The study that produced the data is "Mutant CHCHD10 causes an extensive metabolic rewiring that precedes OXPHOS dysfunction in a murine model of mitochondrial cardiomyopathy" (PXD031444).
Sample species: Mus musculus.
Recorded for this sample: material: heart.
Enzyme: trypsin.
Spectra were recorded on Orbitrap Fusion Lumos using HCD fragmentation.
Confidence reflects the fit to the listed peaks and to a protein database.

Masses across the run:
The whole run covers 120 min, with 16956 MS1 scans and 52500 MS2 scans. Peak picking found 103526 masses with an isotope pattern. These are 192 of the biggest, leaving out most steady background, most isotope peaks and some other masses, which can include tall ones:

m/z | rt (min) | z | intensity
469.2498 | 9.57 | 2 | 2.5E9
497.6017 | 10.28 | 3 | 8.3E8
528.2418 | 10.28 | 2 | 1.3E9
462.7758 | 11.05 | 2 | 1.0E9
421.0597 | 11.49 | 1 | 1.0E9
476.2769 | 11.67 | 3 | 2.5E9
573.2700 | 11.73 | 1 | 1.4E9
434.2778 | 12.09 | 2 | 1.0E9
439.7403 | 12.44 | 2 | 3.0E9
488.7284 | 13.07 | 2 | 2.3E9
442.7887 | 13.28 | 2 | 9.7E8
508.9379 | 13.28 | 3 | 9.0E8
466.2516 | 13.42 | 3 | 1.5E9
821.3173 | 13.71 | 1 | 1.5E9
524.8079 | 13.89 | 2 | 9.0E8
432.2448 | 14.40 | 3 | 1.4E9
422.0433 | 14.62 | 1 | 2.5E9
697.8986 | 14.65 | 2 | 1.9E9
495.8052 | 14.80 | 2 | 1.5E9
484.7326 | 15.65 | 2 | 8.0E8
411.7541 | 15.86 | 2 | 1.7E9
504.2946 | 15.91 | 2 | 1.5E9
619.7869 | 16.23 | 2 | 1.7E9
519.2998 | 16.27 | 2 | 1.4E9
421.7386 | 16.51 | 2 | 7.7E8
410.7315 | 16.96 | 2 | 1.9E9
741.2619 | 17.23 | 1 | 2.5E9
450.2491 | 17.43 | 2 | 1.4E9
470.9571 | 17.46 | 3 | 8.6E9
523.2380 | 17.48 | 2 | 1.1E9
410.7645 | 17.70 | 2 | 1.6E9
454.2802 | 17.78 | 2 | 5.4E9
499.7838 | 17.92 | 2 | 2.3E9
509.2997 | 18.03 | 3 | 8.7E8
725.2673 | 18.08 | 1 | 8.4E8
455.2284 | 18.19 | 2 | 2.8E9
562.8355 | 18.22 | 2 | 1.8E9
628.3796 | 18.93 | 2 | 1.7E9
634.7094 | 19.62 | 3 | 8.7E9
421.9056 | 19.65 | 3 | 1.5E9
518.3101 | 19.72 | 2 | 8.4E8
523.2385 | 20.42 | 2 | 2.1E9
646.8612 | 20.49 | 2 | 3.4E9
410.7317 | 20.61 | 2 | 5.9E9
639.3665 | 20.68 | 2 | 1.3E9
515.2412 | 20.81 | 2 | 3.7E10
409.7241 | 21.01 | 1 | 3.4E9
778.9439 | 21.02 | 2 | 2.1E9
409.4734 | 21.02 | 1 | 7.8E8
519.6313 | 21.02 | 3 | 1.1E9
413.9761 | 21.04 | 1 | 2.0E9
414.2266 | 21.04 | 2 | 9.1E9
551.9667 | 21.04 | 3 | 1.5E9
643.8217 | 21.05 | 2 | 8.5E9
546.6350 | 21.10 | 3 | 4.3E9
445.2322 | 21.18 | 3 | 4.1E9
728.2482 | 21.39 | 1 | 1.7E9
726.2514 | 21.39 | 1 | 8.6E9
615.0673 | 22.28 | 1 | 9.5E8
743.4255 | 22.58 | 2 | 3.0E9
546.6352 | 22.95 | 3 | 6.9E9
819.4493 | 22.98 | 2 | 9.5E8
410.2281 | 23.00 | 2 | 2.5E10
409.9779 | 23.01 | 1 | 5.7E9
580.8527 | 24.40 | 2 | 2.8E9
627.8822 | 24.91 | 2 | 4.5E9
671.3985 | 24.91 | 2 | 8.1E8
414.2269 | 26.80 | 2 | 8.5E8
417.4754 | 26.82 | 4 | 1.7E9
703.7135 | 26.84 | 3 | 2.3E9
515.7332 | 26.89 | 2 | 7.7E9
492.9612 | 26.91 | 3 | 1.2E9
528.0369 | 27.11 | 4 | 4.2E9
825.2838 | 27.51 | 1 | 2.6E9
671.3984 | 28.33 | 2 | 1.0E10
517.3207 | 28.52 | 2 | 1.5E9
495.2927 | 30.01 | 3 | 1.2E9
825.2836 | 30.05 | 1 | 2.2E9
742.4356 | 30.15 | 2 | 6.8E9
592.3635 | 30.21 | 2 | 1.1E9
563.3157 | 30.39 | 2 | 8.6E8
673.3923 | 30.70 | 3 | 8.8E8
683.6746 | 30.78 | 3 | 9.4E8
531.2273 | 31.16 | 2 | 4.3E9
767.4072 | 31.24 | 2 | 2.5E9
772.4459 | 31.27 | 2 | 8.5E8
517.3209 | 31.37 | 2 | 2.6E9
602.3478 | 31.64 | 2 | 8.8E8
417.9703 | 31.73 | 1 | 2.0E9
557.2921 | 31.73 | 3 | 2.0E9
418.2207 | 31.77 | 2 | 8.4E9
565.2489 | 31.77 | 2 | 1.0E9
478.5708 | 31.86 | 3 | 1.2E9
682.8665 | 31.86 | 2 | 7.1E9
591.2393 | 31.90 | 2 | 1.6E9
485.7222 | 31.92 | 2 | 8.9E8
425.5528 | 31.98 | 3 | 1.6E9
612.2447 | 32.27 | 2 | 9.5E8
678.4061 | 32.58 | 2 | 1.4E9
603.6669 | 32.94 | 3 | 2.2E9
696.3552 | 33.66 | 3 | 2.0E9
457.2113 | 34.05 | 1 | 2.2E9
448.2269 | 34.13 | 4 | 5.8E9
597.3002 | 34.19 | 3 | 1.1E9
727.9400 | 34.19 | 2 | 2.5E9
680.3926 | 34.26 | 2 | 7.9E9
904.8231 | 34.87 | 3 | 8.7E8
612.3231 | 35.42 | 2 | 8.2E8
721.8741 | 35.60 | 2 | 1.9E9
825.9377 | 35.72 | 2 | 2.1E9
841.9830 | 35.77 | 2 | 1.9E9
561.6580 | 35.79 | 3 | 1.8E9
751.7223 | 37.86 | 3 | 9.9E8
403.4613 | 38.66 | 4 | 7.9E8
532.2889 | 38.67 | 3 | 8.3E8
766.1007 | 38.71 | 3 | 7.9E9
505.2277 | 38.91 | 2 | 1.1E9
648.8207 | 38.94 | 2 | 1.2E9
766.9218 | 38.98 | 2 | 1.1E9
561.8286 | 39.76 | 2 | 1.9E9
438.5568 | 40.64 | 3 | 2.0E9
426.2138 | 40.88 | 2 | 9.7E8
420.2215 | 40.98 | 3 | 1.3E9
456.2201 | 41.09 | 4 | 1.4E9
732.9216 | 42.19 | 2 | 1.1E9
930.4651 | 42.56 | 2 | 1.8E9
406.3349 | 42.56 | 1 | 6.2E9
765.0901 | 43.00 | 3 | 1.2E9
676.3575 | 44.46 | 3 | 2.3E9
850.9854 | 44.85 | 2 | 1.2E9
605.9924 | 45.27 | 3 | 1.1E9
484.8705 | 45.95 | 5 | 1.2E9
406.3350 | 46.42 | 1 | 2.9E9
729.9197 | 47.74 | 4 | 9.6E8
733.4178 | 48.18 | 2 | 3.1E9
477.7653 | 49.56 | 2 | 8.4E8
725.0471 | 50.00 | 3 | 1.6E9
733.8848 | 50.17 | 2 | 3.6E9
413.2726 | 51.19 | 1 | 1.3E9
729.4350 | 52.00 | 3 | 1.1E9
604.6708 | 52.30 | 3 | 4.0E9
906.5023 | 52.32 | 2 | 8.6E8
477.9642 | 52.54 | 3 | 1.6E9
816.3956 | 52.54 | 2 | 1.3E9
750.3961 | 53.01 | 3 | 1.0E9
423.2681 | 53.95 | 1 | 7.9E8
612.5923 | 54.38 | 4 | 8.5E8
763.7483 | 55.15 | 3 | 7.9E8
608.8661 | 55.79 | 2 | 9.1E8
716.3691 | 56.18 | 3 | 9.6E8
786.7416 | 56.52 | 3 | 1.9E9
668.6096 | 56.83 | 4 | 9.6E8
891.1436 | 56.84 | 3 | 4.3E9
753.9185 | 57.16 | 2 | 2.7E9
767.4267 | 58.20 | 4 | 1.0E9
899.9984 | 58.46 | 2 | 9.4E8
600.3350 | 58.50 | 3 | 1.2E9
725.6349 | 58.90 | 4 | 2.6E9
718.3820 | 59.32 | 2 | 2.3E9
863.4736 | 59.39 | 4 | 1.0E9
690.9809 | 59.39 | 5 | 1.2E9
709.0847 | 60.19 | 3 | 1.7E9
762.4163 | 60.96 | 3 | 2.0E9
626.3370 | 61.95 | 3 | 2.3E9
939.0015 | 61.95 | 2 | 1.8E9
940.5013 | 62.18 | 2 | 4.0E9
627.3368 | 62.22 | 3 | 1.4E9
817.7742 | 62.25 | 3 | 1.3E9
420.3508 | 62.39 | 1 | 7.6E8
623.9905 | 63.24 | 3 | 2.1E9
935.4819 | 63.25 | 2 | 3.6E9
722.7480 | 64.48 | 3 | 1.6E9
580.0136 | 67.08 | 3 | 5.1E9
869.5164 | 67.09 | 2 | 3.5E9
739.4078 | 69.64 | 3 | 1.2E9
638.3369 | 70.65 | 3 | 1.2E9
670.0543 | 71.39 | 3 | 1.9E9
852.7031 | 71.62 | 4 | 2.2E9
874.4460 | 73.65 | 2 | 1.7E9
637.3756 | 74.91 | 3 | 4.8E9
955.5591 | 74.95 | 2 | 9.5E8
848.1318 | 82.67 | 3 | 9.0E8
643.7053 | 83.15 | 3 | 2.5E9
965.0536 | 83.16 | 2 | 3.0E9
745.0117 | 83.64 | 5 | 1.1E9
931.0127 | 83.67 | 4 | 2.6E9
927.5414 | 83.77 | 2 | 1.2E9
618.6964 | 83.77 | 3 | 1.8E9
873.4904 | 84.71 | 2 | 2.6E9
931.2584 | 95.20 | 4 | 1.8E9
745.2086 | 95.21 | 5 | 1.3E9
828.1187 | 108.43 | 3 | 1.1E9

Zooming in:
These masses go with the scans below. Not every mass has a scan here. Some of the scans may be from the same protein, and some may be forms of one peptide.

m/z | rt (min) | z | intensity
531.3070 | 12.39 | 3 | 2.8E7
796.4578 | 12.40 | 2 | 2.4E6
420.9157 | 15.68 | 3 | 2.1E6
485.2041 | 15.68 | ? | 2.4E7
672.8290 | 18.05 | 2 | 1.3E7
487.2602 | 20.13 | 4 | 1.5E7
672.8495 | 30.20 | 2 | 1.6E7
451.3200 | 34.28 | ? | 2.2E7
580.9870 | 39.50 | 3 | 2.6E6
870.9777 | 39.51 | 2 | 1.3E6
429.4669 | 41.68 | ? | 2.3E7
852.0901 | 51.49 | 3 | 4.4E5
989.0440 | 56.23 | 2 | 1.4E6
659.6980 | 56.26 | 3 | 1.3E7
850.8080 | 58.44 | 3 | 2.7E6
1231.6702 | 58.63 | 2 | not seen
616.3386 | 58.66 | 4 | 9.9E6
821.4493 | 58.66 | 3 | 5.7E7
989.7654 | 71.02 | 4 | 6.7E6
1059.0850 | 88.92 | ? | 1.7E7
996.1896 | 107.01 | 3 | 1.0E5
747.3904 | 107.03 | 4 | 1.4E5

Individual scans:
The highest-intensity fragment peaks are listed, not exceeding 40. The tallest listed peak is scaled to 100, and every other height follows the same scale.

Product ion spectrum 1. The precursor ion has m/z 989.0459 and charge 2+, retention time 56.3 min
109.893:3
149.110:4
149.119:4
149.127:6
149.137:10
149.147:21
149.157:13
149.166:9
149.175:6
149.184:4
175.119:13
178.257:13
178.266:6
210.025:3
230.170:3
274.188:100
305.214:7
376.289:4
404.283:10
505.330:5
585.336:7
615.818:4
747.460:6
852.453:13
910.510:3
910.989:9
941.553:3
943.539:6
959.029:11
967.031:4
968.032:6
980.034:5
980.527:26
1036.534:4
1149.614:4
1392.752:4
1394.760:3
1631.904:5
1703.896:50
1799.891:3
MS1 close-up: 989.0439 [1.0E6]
What each peak is:
175.119  y1
274.188  y2
585.336  y5
941.553  y8
615.818  y10++
404.283  b1
505.330  b2
747.460  b4
1036.534  b6
1149.614  b7
1392.752  b9
1703.896  b12
852.453  b12++
376.289  a1
980.034  precursor-H2O++
980.527  precursor-NH3++
305.214  cleaved tag
Putative peptide: [TMTpro]-VTLEC[Carbamidomethyl]ELSRPVDVR 99%

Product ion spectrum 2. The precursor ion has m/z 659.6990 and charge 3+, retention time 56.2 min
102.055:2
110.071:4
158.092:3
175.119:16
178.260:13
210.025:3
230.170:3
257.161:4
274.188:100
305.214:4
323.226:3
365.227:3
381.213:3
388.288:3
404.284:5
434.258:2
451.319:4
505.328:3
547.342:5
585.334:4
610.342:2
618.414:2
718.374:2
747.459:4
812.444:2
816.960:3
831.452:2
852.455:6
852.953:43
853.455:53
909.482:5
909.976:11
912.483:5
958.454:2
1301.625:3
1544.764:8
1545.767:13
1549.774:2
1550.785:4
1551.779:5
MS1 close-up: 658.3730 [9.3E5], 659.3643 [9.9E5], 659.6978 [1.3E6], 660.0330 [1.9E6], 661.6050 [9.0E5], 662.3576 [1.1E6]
Same neutral mass as scan 1, in a different charge state and at about the same time. Recurring here: that scan's b1, b2, b4, b12++, y1, y2 and y5.
What each peak is:
175.119  y1
274.188  y2
585.334  y5
404.284  b1
505.328  b2
618.414  b3
747.459  b4
852.455  b12++
158.092  y1-NH3
257.161  y2-NH3
102.055  immonium E
305.214  cleaved tag
Putative peptide: [TMTpro]-VTLEC[Carbamidomethyl]ELSRPVDVR 99%

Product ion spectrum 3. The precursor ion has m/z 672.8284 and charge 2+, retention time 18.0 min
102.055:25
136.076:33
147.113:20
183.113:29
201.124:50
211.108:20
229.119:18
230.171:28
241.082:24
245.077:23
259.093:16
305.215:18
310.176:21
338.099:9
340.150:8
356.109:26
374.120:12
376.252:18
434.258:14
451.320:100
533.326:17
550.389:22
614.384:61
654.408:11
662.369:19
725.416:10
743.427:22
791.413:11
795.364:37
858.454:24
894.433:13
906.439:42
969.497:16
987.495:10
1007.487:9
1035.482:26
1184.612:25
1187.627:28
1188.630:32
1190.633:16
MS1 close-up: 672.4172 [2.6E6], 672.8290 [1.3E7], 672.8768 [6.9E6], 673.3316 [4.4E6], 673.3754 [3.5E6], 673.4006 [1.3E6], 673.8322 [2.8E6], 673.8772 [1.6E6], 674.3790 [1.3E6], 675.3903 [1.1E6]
What each peak is:
451.320  y1
614.384  y2
743.427  y3
858.454  y4
987.495  y5
229.119  b2
725.416  y3-H2O
211.108  b2-H2O
340.150  b3-H2O
102.055  a1
201.124  a2
241.082  internal-EE-H2O
245.077  internal-ED
259.093  internal-EE
356.109  internal-EED-H2O
374.120  internal-EED
136.076  immonium Y
305.215  cleaved tag
Putative peptide: EVEEDEYK[TMTpro] 99%

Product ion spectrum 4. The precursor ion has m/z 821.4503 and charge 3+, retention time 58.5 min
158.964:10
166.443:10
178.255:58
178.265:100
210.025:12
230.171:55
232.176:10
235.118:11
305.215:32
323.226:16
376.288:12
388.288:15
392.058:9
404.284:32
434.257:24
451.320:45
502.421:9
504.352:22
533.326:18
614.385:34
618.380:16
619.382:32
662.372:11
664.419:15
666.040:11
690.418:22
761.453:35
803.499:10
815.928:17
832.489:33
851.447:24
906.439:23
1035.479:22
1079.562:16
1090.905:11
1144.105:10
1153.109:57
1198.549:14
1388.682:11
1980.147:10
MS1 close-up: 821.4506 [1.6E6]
What each peak is:
451.320  y1
614.385  y2
761.453  y3
832.489  y4
434.257  b1
533.326  b2
662.372  b3
906.439  b5
1035.479  b6
1198.549  b7
815.928  b8++
851.447  b9++
305.215  cleaved tag
Putative peptide: [TMTpro]-EVEEDEYK[TMTpro]AFYK[TMTpro] 99%

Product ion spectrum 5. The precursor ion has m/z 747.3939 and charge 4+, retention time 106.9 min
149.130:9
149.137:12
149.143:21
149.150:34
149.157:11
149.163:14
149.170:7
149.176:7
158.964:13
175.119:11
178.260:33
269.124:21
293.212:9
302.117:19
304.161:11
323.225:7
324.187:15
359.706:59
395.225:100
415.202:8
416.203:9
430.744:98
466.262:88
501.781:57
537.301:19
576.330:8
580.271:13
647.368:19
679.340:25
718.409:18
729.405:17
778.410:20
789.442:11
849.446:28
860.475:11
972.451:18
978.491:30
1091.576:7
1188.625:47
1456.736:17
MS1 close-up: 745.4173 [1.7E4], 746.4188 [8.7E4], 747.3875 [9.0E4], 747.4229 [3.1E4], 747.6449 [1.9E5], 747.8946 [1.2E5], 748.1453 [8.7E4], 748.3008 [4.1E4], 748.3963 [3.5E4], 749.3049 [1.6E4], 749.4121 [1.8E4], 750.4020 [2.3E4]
What each peak is:
175.119  y1
304.161  y2
580.271  y4
679.340  y5
778.410  y6
849.446  y7
978.491  y8
1091.576  y9
1188.625  y10
1456.736  y13
576.330  b3
647.368  b4
718.409  b5
789.442  b6
860.475  b7
269.124  internal-PGN
Putative peptide: [TMTpro]-EAAAAAAAAAVASAEPGNPLEAVVFEER 99%

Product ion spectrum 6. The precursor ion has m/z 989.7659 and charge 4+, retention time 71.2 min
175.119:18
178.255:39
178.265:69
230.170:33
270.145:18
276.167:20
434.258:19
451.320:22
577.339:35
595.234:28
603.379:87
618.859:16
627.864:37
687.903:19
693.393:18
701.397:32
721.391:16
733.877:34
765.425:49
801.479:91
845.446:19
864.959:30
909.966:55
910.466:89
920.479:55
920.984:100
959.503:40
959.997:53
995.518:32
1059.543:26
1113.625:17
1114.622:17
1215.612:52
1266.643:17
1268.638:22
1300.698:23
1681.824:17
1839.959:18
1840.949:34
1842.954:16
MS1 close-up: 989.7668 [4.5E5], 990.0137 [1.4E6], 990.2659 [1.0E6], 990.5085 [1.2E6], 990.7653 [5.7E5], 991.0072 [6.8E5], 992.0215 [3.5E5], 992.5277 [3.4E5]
What each peak is:
175.119  y1
276.167  y2
1113.625  y6
721.391  y9++
1839.959  y13
920.479  y13++
434.258  b1
577.339  b5++
627.864  b6++
701.397  b7++
765.425  b8++
845.446  b9++
909.966  b10++
959.503  b11++
1840.949  b24++
618.859  b6-H2O++
270.145  internal-PAT
910.466  b10++ iso1
920.984  y13++ iso1
959.997  b11++ iso1
1114.622  y6 iso1
Putative peptide: [TMTpro]-EK[TMTpro]ESATFQC[Carbamidomethyl]EVAQPATEAAWFK[TMTpro]EETR 99%

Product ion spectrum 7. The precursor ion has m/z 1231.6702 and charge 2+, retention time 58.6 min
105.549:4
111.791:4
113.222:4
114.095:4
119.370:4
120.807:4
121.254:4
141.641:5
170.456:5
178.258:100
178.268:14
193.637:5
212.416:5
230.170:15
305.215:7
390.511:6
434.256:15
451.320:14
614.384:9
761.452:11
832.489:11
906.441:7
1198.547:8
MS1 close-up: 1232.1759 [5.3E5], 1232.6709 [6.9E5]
The same neutral mass as scan 4, at another charge and at about the same time. Recurring here: that scan's b1, b5, b7, y1, y2, y3 and y4.
What each peak is:
451.320  y1
614.384  y2
761.452  y3
832.489  y4
434.256  b1
906.441  b5
1198.547  b7
305.215  cleaved tag
Putative peptide: [TMTpro]-EVEEDEYK[TMTpro]AFYK[TMTpro] 99%

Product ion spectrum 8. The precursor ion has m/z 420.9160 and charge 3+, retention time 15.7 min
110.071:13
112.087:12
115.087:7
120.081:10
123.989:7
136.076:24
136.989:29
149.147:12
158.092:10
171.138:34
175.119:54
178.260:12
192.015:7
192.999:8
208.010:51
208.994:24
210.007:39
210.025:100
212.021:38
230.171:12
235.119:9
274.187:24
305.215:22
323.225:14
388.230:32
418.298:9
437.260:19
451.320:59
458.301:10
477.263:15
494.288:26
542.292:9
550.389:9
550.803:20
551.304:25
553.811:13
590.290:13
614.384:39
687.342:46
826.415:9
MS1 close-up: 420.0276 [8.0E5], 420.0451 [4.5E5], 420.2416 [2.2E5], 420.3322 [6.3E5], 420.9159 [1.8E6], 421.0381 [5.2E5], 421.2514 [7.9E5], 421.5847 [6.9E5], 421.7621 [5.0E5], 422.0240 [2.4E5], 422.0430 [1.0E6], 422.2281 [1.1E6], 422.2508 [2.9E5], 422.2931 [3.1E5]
What each peak is:
175.119  y1
274.187  y2
388.230  y3
590.290  y5
687.342  y6
418.298  b1
437.260  b5++
158.092  y1-NH3
826.415  y7-NH3
112.087  immonium R-NH3
305.215  cleaved tag
Putative peptide: [TMTpro]-LRPSDNVR 99%

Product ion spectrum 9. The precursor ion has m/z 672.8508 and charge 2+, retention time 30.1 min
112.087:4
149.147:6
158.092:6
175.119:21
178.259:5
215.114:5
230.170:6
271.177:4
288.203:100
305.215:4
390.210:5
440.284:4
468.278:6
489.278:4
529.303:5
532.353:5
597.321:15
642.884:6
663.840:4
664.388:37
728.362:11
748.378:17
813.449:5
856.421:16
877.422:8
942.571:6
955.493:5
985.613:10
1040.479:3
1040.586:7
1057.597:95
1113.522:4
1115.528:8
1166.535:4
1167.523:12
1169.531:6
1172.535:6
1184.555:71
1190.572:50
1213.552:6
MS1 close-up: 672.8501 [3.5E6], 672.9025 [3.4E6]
What each peak is:
175.119  y1
390.210  y4
489.278  y5
748.378  y7
877.422  y8
468.278  b1
597.321  b2
728.362  b3
856.421  b4
955.493  b5
158.092  y1-NH3
215.114  y2-NH3
440.284  a1
663.840  precursor-H2O++
112.087  immonium R-NH3
305.215  cleaved tag
Putative peptide: [TMTpro]-YEMQVSAGR 99%

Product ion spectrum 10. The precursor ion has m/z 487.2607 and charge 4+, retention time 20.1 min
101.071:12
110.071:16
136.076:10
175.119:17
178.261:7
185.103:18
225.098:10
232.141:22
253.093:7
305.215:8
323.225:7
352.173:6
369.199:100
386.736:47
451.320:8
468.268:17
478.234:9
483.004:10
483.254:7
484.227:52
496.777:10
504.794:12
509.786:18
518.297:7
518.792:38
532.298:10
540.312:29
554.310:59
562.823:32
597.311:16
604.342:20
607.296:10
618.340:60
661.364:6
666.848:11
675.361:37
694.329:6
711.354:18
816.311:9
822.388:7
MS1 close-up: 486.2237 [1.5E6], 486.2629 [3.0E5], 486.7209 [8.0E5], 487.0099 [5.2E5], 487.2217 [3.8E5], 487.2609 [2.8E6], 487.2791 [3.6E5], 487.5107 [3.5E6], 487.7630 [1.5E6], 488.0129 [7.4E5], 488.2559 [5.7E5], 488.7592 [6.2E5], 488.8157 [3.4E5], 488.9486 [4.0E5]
What each peak is:
175.119  y1
232.141  y2
369.199  y3
185.103  y3++
484.227  y4
597.311  y5
711.354  y6
386.736  b4++
468.268  b5++
518.792  b6++
554.310  b7++
618.340  b8++
675.361  b9++
352.173  y3-NH3
694.329  y6-NH3
822.388  y7-NH3
509.786  b6-H2O++
666.848  b9-NH3++
483.004  precursor-NH3++++
225.098  internal-DH-CO
253.093  internal-DH
101.071  immonium Q
110.071  immonium H
136.076  immonium Y
305.215  cleaved tag
483.254  precursor-NH3++++ iso1
Putative peptide: [TMTpro]-VRPDYTAQNLDHGR 99%

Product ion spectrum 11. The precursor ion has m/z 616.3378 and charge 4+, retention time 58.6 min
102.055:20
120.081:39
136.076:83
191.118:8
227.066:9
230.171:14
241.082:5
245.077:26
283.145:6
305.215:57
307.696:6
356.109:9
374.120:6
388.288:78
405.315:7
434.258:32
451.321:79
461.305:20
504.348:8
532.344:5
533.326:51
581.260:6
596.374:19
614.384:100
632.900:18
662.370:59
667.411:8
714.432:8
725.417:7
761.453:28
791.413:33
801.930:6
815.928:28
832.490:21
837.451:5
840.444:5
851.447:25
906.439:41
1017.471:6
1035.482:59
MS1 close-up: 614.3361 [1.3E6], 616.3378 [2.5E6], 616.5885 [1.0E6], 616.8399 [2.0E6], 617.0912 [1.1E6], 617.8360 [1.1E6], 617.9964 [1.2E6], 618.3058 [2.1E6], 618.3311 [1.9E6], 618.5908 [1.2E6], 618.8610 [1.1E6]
The same neutral mass as scan 7, in a different charge state and at about the same time. Recurring here: scan 7's b1, b5, y1, y2, y3 and y4.
What each peak is:
451.321  y1
614.384  y2
307.696  y2++
761.453  y3
832.490  y4
632.900  y5++
714.432  y6++
434.258  b1
533.326  b2
662.370  b3
791.413  b4
906.439  b5
1035.482  b6
815.928  b8++
851.447  b9++
596.374  y2-H2O
1017.471  b6-H2O
227.066  internal-ED-H2O
245.077  internal-ED
356.109  internal-EED-H2O
374.120  internal-EED
504.348  internal-K[TMTpro]A
667.411  internal-YK[TMTpro]A
725.417  internal-EYK[TMTpro]
840.444  internal-DEYK[TMTpro]
102.055  immonium E
120.081  immonium F
136.076  immonium Y
305.215  cleaved tag
Putative peptide: [TMTpro]-EVEEDEYK[TMTpro]AFYK[TMTpro] 99%

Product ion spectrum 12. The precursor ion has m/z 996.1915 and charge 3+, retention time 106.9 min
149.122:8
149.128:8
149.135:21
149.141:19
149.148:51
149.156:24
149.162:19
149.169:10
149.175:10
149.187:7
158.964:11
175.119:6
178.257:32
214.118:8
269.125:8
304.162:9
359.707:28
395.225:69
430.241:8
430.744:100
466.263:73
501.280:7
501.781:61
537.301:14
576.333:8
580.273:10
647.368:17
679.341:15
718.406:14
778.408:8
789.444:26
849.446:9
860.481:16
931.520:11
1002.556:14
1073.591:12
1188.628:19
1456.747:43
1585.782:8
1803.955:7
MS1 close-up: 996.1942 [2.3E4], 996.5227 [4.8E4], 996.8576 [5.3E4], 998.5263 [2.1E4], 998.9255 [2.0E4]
The same neutral mass as scan 5, at another charge and at about the same time. Recurring here: scan 5's y1, y2, y4, y5, y6, y7, y10 and y13.
What each peak is:
175.119  y1
304.162  y2
580.273  y4
679.341  y5
778.408  y6
849.446  y7
1188.628  y10
1456.747  y13
1585.782  y14
576.333  b3
647.368  b4
718.406  b5
789.444  b6
860.481  b7
931.520  b8
1002.556  b9
1073.591  b10
214.118  internal-AAA
269.125  internal-PGN
Putative peptide: [TMTpro]-EAAAAAAAAAVASAEPGNPLEAVVFEER 99%

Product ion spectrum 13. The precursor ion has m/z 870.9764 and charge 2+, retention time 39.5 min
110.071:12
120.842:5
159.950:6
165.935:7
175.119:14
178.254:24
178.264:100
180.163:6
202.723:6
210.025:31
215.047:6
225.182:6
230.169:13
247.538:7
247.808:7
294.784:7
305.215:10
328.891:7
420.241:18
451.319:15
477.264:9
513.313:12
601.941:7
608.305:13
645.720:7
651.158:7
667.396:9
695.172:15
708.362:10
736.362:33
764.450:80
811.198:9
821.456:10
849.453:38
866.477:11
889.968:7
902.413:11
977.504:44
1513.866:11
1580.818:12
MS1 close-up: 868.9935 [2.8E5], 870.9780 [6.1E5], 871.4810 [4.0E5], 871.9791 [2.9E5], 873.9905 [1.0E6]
What each peak is:
451.319  y1
667.396  y3
764.450  y4
420.241  b1
477.264  b2
608.305  b3
736.362  b4
849.453  b5
977.504  b6
821.456  a5
305.215  cleaved tag
Putative peptide: [TMTpro]-DGMQLQPSEK[TMTpro] 99%

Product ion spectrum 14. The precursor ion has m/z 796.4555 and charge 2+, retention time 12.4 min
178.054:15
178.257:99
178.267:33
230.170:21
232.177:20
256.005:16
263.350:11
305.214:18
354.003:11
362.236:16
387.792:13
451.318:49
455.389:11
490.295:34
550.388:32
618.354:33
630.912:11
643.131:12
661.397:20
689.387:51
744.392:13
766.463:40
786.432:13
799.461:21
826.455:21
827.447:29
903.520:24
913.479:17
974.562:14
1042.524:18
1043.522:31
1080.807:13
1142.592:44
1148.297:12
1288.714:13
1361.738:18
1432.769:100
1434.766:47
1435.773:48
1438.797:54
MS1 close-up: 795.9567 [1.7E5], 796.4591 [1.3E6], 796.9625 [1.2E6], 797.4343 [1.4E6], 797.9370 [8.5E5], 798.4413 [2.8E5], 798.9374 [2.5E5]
What each peak is:
451.318  y1
550.388  y2
766.463  y4
903.520  y5
974.562  y6
362.236  b1
490.295  b2
618.354  b3
689.387  b4
826.455  b5
913.479  b6
1042.524  b7
661.397  a4
305.214  cleaved tag
Putative peptide: [TMTpro]-GQQAHSEVK[TMTpro] 99%

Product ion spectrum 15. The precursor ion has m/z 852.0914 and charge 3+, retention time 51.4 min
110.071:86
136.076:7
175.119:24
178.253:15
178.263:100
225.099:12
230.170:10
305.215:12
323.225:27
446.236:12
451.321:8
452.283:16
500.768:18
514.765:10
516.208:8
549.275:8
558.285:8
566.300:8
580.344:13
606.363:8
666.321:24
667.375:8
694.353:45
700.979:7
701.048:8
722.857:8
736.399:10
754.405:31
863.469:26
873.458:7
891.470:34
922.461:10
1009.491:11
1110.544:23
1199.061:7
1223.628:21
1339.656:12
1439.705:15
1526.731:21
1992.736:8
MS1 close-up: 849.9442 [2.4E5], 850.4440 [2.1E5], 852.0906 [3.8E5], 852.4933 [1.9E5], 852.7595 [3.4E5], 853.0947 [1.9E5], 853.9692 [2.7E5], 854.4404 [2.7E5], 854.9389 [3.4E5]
What each peak is:
175.119  y1
566.300  y4
694.353  y5
922.461  y7
1009.491  y8
1110.544  y9
1223.628  y10
1439.705  y12
1526.731  y13
452.283  b1
580.344  b2
667.375  b3
754.405  b4
891.470  b5
446.236  b5++
514.765  b6++
558.285  b7++
666.321  b9++
722.857  b10++
873.458  b13++
549.275  y4-NH3
736.399  b4-H2O
863.469  a5
225.099  internal-SH
110.071  immonium H
136.076  immonium Y
305.215  cleaved tag
Putative peptide: [TMTpro]-FQSSHHSTDITSLDQYVER 99%

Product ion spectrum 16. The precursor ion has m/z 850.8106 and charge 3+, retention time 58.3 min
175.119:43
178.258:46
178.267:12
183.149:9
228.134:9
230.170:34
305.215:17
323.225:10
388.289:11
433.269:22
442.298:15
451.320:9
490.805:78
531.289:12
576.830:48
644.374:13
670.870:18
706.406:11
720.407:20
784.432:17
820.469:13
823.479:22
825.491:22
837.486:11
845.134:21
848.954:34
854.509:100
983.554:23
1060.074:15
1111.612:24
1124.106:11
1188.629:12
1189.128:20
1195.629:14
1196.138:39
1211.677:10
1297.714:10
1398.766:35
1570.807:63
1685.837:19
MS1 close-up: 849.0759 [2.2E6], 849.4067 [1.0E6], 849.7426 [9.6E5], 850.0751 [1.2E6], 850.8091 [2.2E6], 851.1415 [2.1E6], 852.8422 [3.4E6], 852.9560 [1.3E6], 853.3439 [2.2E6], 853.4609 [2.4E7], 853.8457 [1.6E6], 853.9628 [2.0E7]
What each peak is:
175.119  y1
531.289  y4
644.374  y5
854.509  y7
983.554  y8
1111.612  y9
1297.714  y11
1398.766  y12
1570.807  y14
1685.837  y15
433.269  b1
490.805  b3++
576.830  b5++
670.870  b7++
720.407  b8++
784.432  b9++
848.954  b10++
837.486  y7-NH3
845.134  precursor-NH3+++
228.134  internal-VQ
305.215  cleaved tag
Putative peptide: [TMTpro]-QK[TMTpro]N[Deamidated]GDTSVQEPLLNLER 99%

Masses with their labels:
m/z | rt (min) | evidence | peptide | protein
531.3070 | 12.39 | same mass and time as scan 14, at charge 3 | [TMTpro]-GQQAHSEVK[TMTpro] | Obscn
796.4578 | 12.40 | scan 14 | [TMTpro]-GQQAHSEVK[TMTpro] | Obscn
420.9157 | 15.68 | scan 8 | [TMTpro]-LRPSDNVR | a variant or close relative of Obscn
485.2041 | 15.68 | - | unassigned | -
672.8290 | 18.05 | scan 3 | EVEEDEYK[TMTpro] | Hsp90b1
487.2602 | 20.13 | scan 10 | [TMTpro]-VRPDYTAQNLDHGR | Mrps34
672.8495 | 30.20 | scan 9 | [TMTpro]-YEMQVSAGR | Obscn
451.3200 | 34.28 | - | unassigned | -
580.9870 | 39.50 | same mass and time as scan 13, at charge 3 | [TMTpro]-DGMQLQPSEK[TMTpro] | Obscn
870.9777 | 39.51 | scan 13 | [TMTpro]-DGMQLQPSEK[TMTpro] | Obscn
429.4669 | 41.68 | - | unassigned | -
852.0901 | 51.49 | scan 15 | [TMTpro]-FQSSHHSTDITSLDQYVER | Hsp90b1
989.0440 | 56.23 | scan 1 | [TMTpro]-VTLEC[Carbamidomethyl]ELSRPVDVR | Obscn
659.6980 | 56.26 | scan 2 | [TMTpro]-VTLEC[Carbamidomethyl]ELSRPVDVR | Obscn
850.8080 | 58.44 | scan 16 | [TMTpro]-QK[TMTpro]N[Deamidated]GDTSVQEPLLNLER | Mrps34
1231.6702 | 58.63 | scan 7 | [TMTpro]-EVEEDEYK[TMTpro]AFYK[TMTpro] | Hsp90b1
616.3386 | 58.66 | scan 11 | [TMTpro]-EVEEDEYK[TMTpro]AFYK[TMTpro] | Hsp90b1
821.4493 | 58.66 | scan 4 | [TMTpro]-EVEEDEYK[TMTpro]AFYK[TMTpro] | Hsp90b1
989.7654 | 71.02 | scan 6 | [TMTpro]-EK[TMTpro]ESATFQC[Carbamidomethyl]EVAQPATEAAWFK[TMTpro]EETR | Obscn
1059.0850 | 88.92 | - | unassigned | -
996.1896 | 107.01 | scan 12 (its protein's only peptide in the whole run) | [TMTpro]-EAAAAAAAAAVASAEPGNPLEAVVFEER | Th (rests on one peptide)
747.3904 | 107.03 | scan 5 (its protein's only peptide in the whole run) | [TMTpro]-EAAAAAAAAAVASAEPGNPLEAVVFEER | Th (rests on one peptide)

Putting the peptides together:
- Scans 1, 2, 6, 8, 9, 13 and 14: 6 peptides of Obscurin (Obscn, A2AAJ9) or of its close relatives.
- Scans 3, 4, 7, 11 and 15: 3 peptides of Endoplasmin (Hsp90b1, P08113). These scans cover residues 349-360 and 512-530 of its 802 residues.
- Scans 10 and 16: 2 peptides of Small ribosomal subunit protein mS34 (Mrps34, Q9JIK9). These scans cover residues 100-113 and 179-195 of its 218 residues.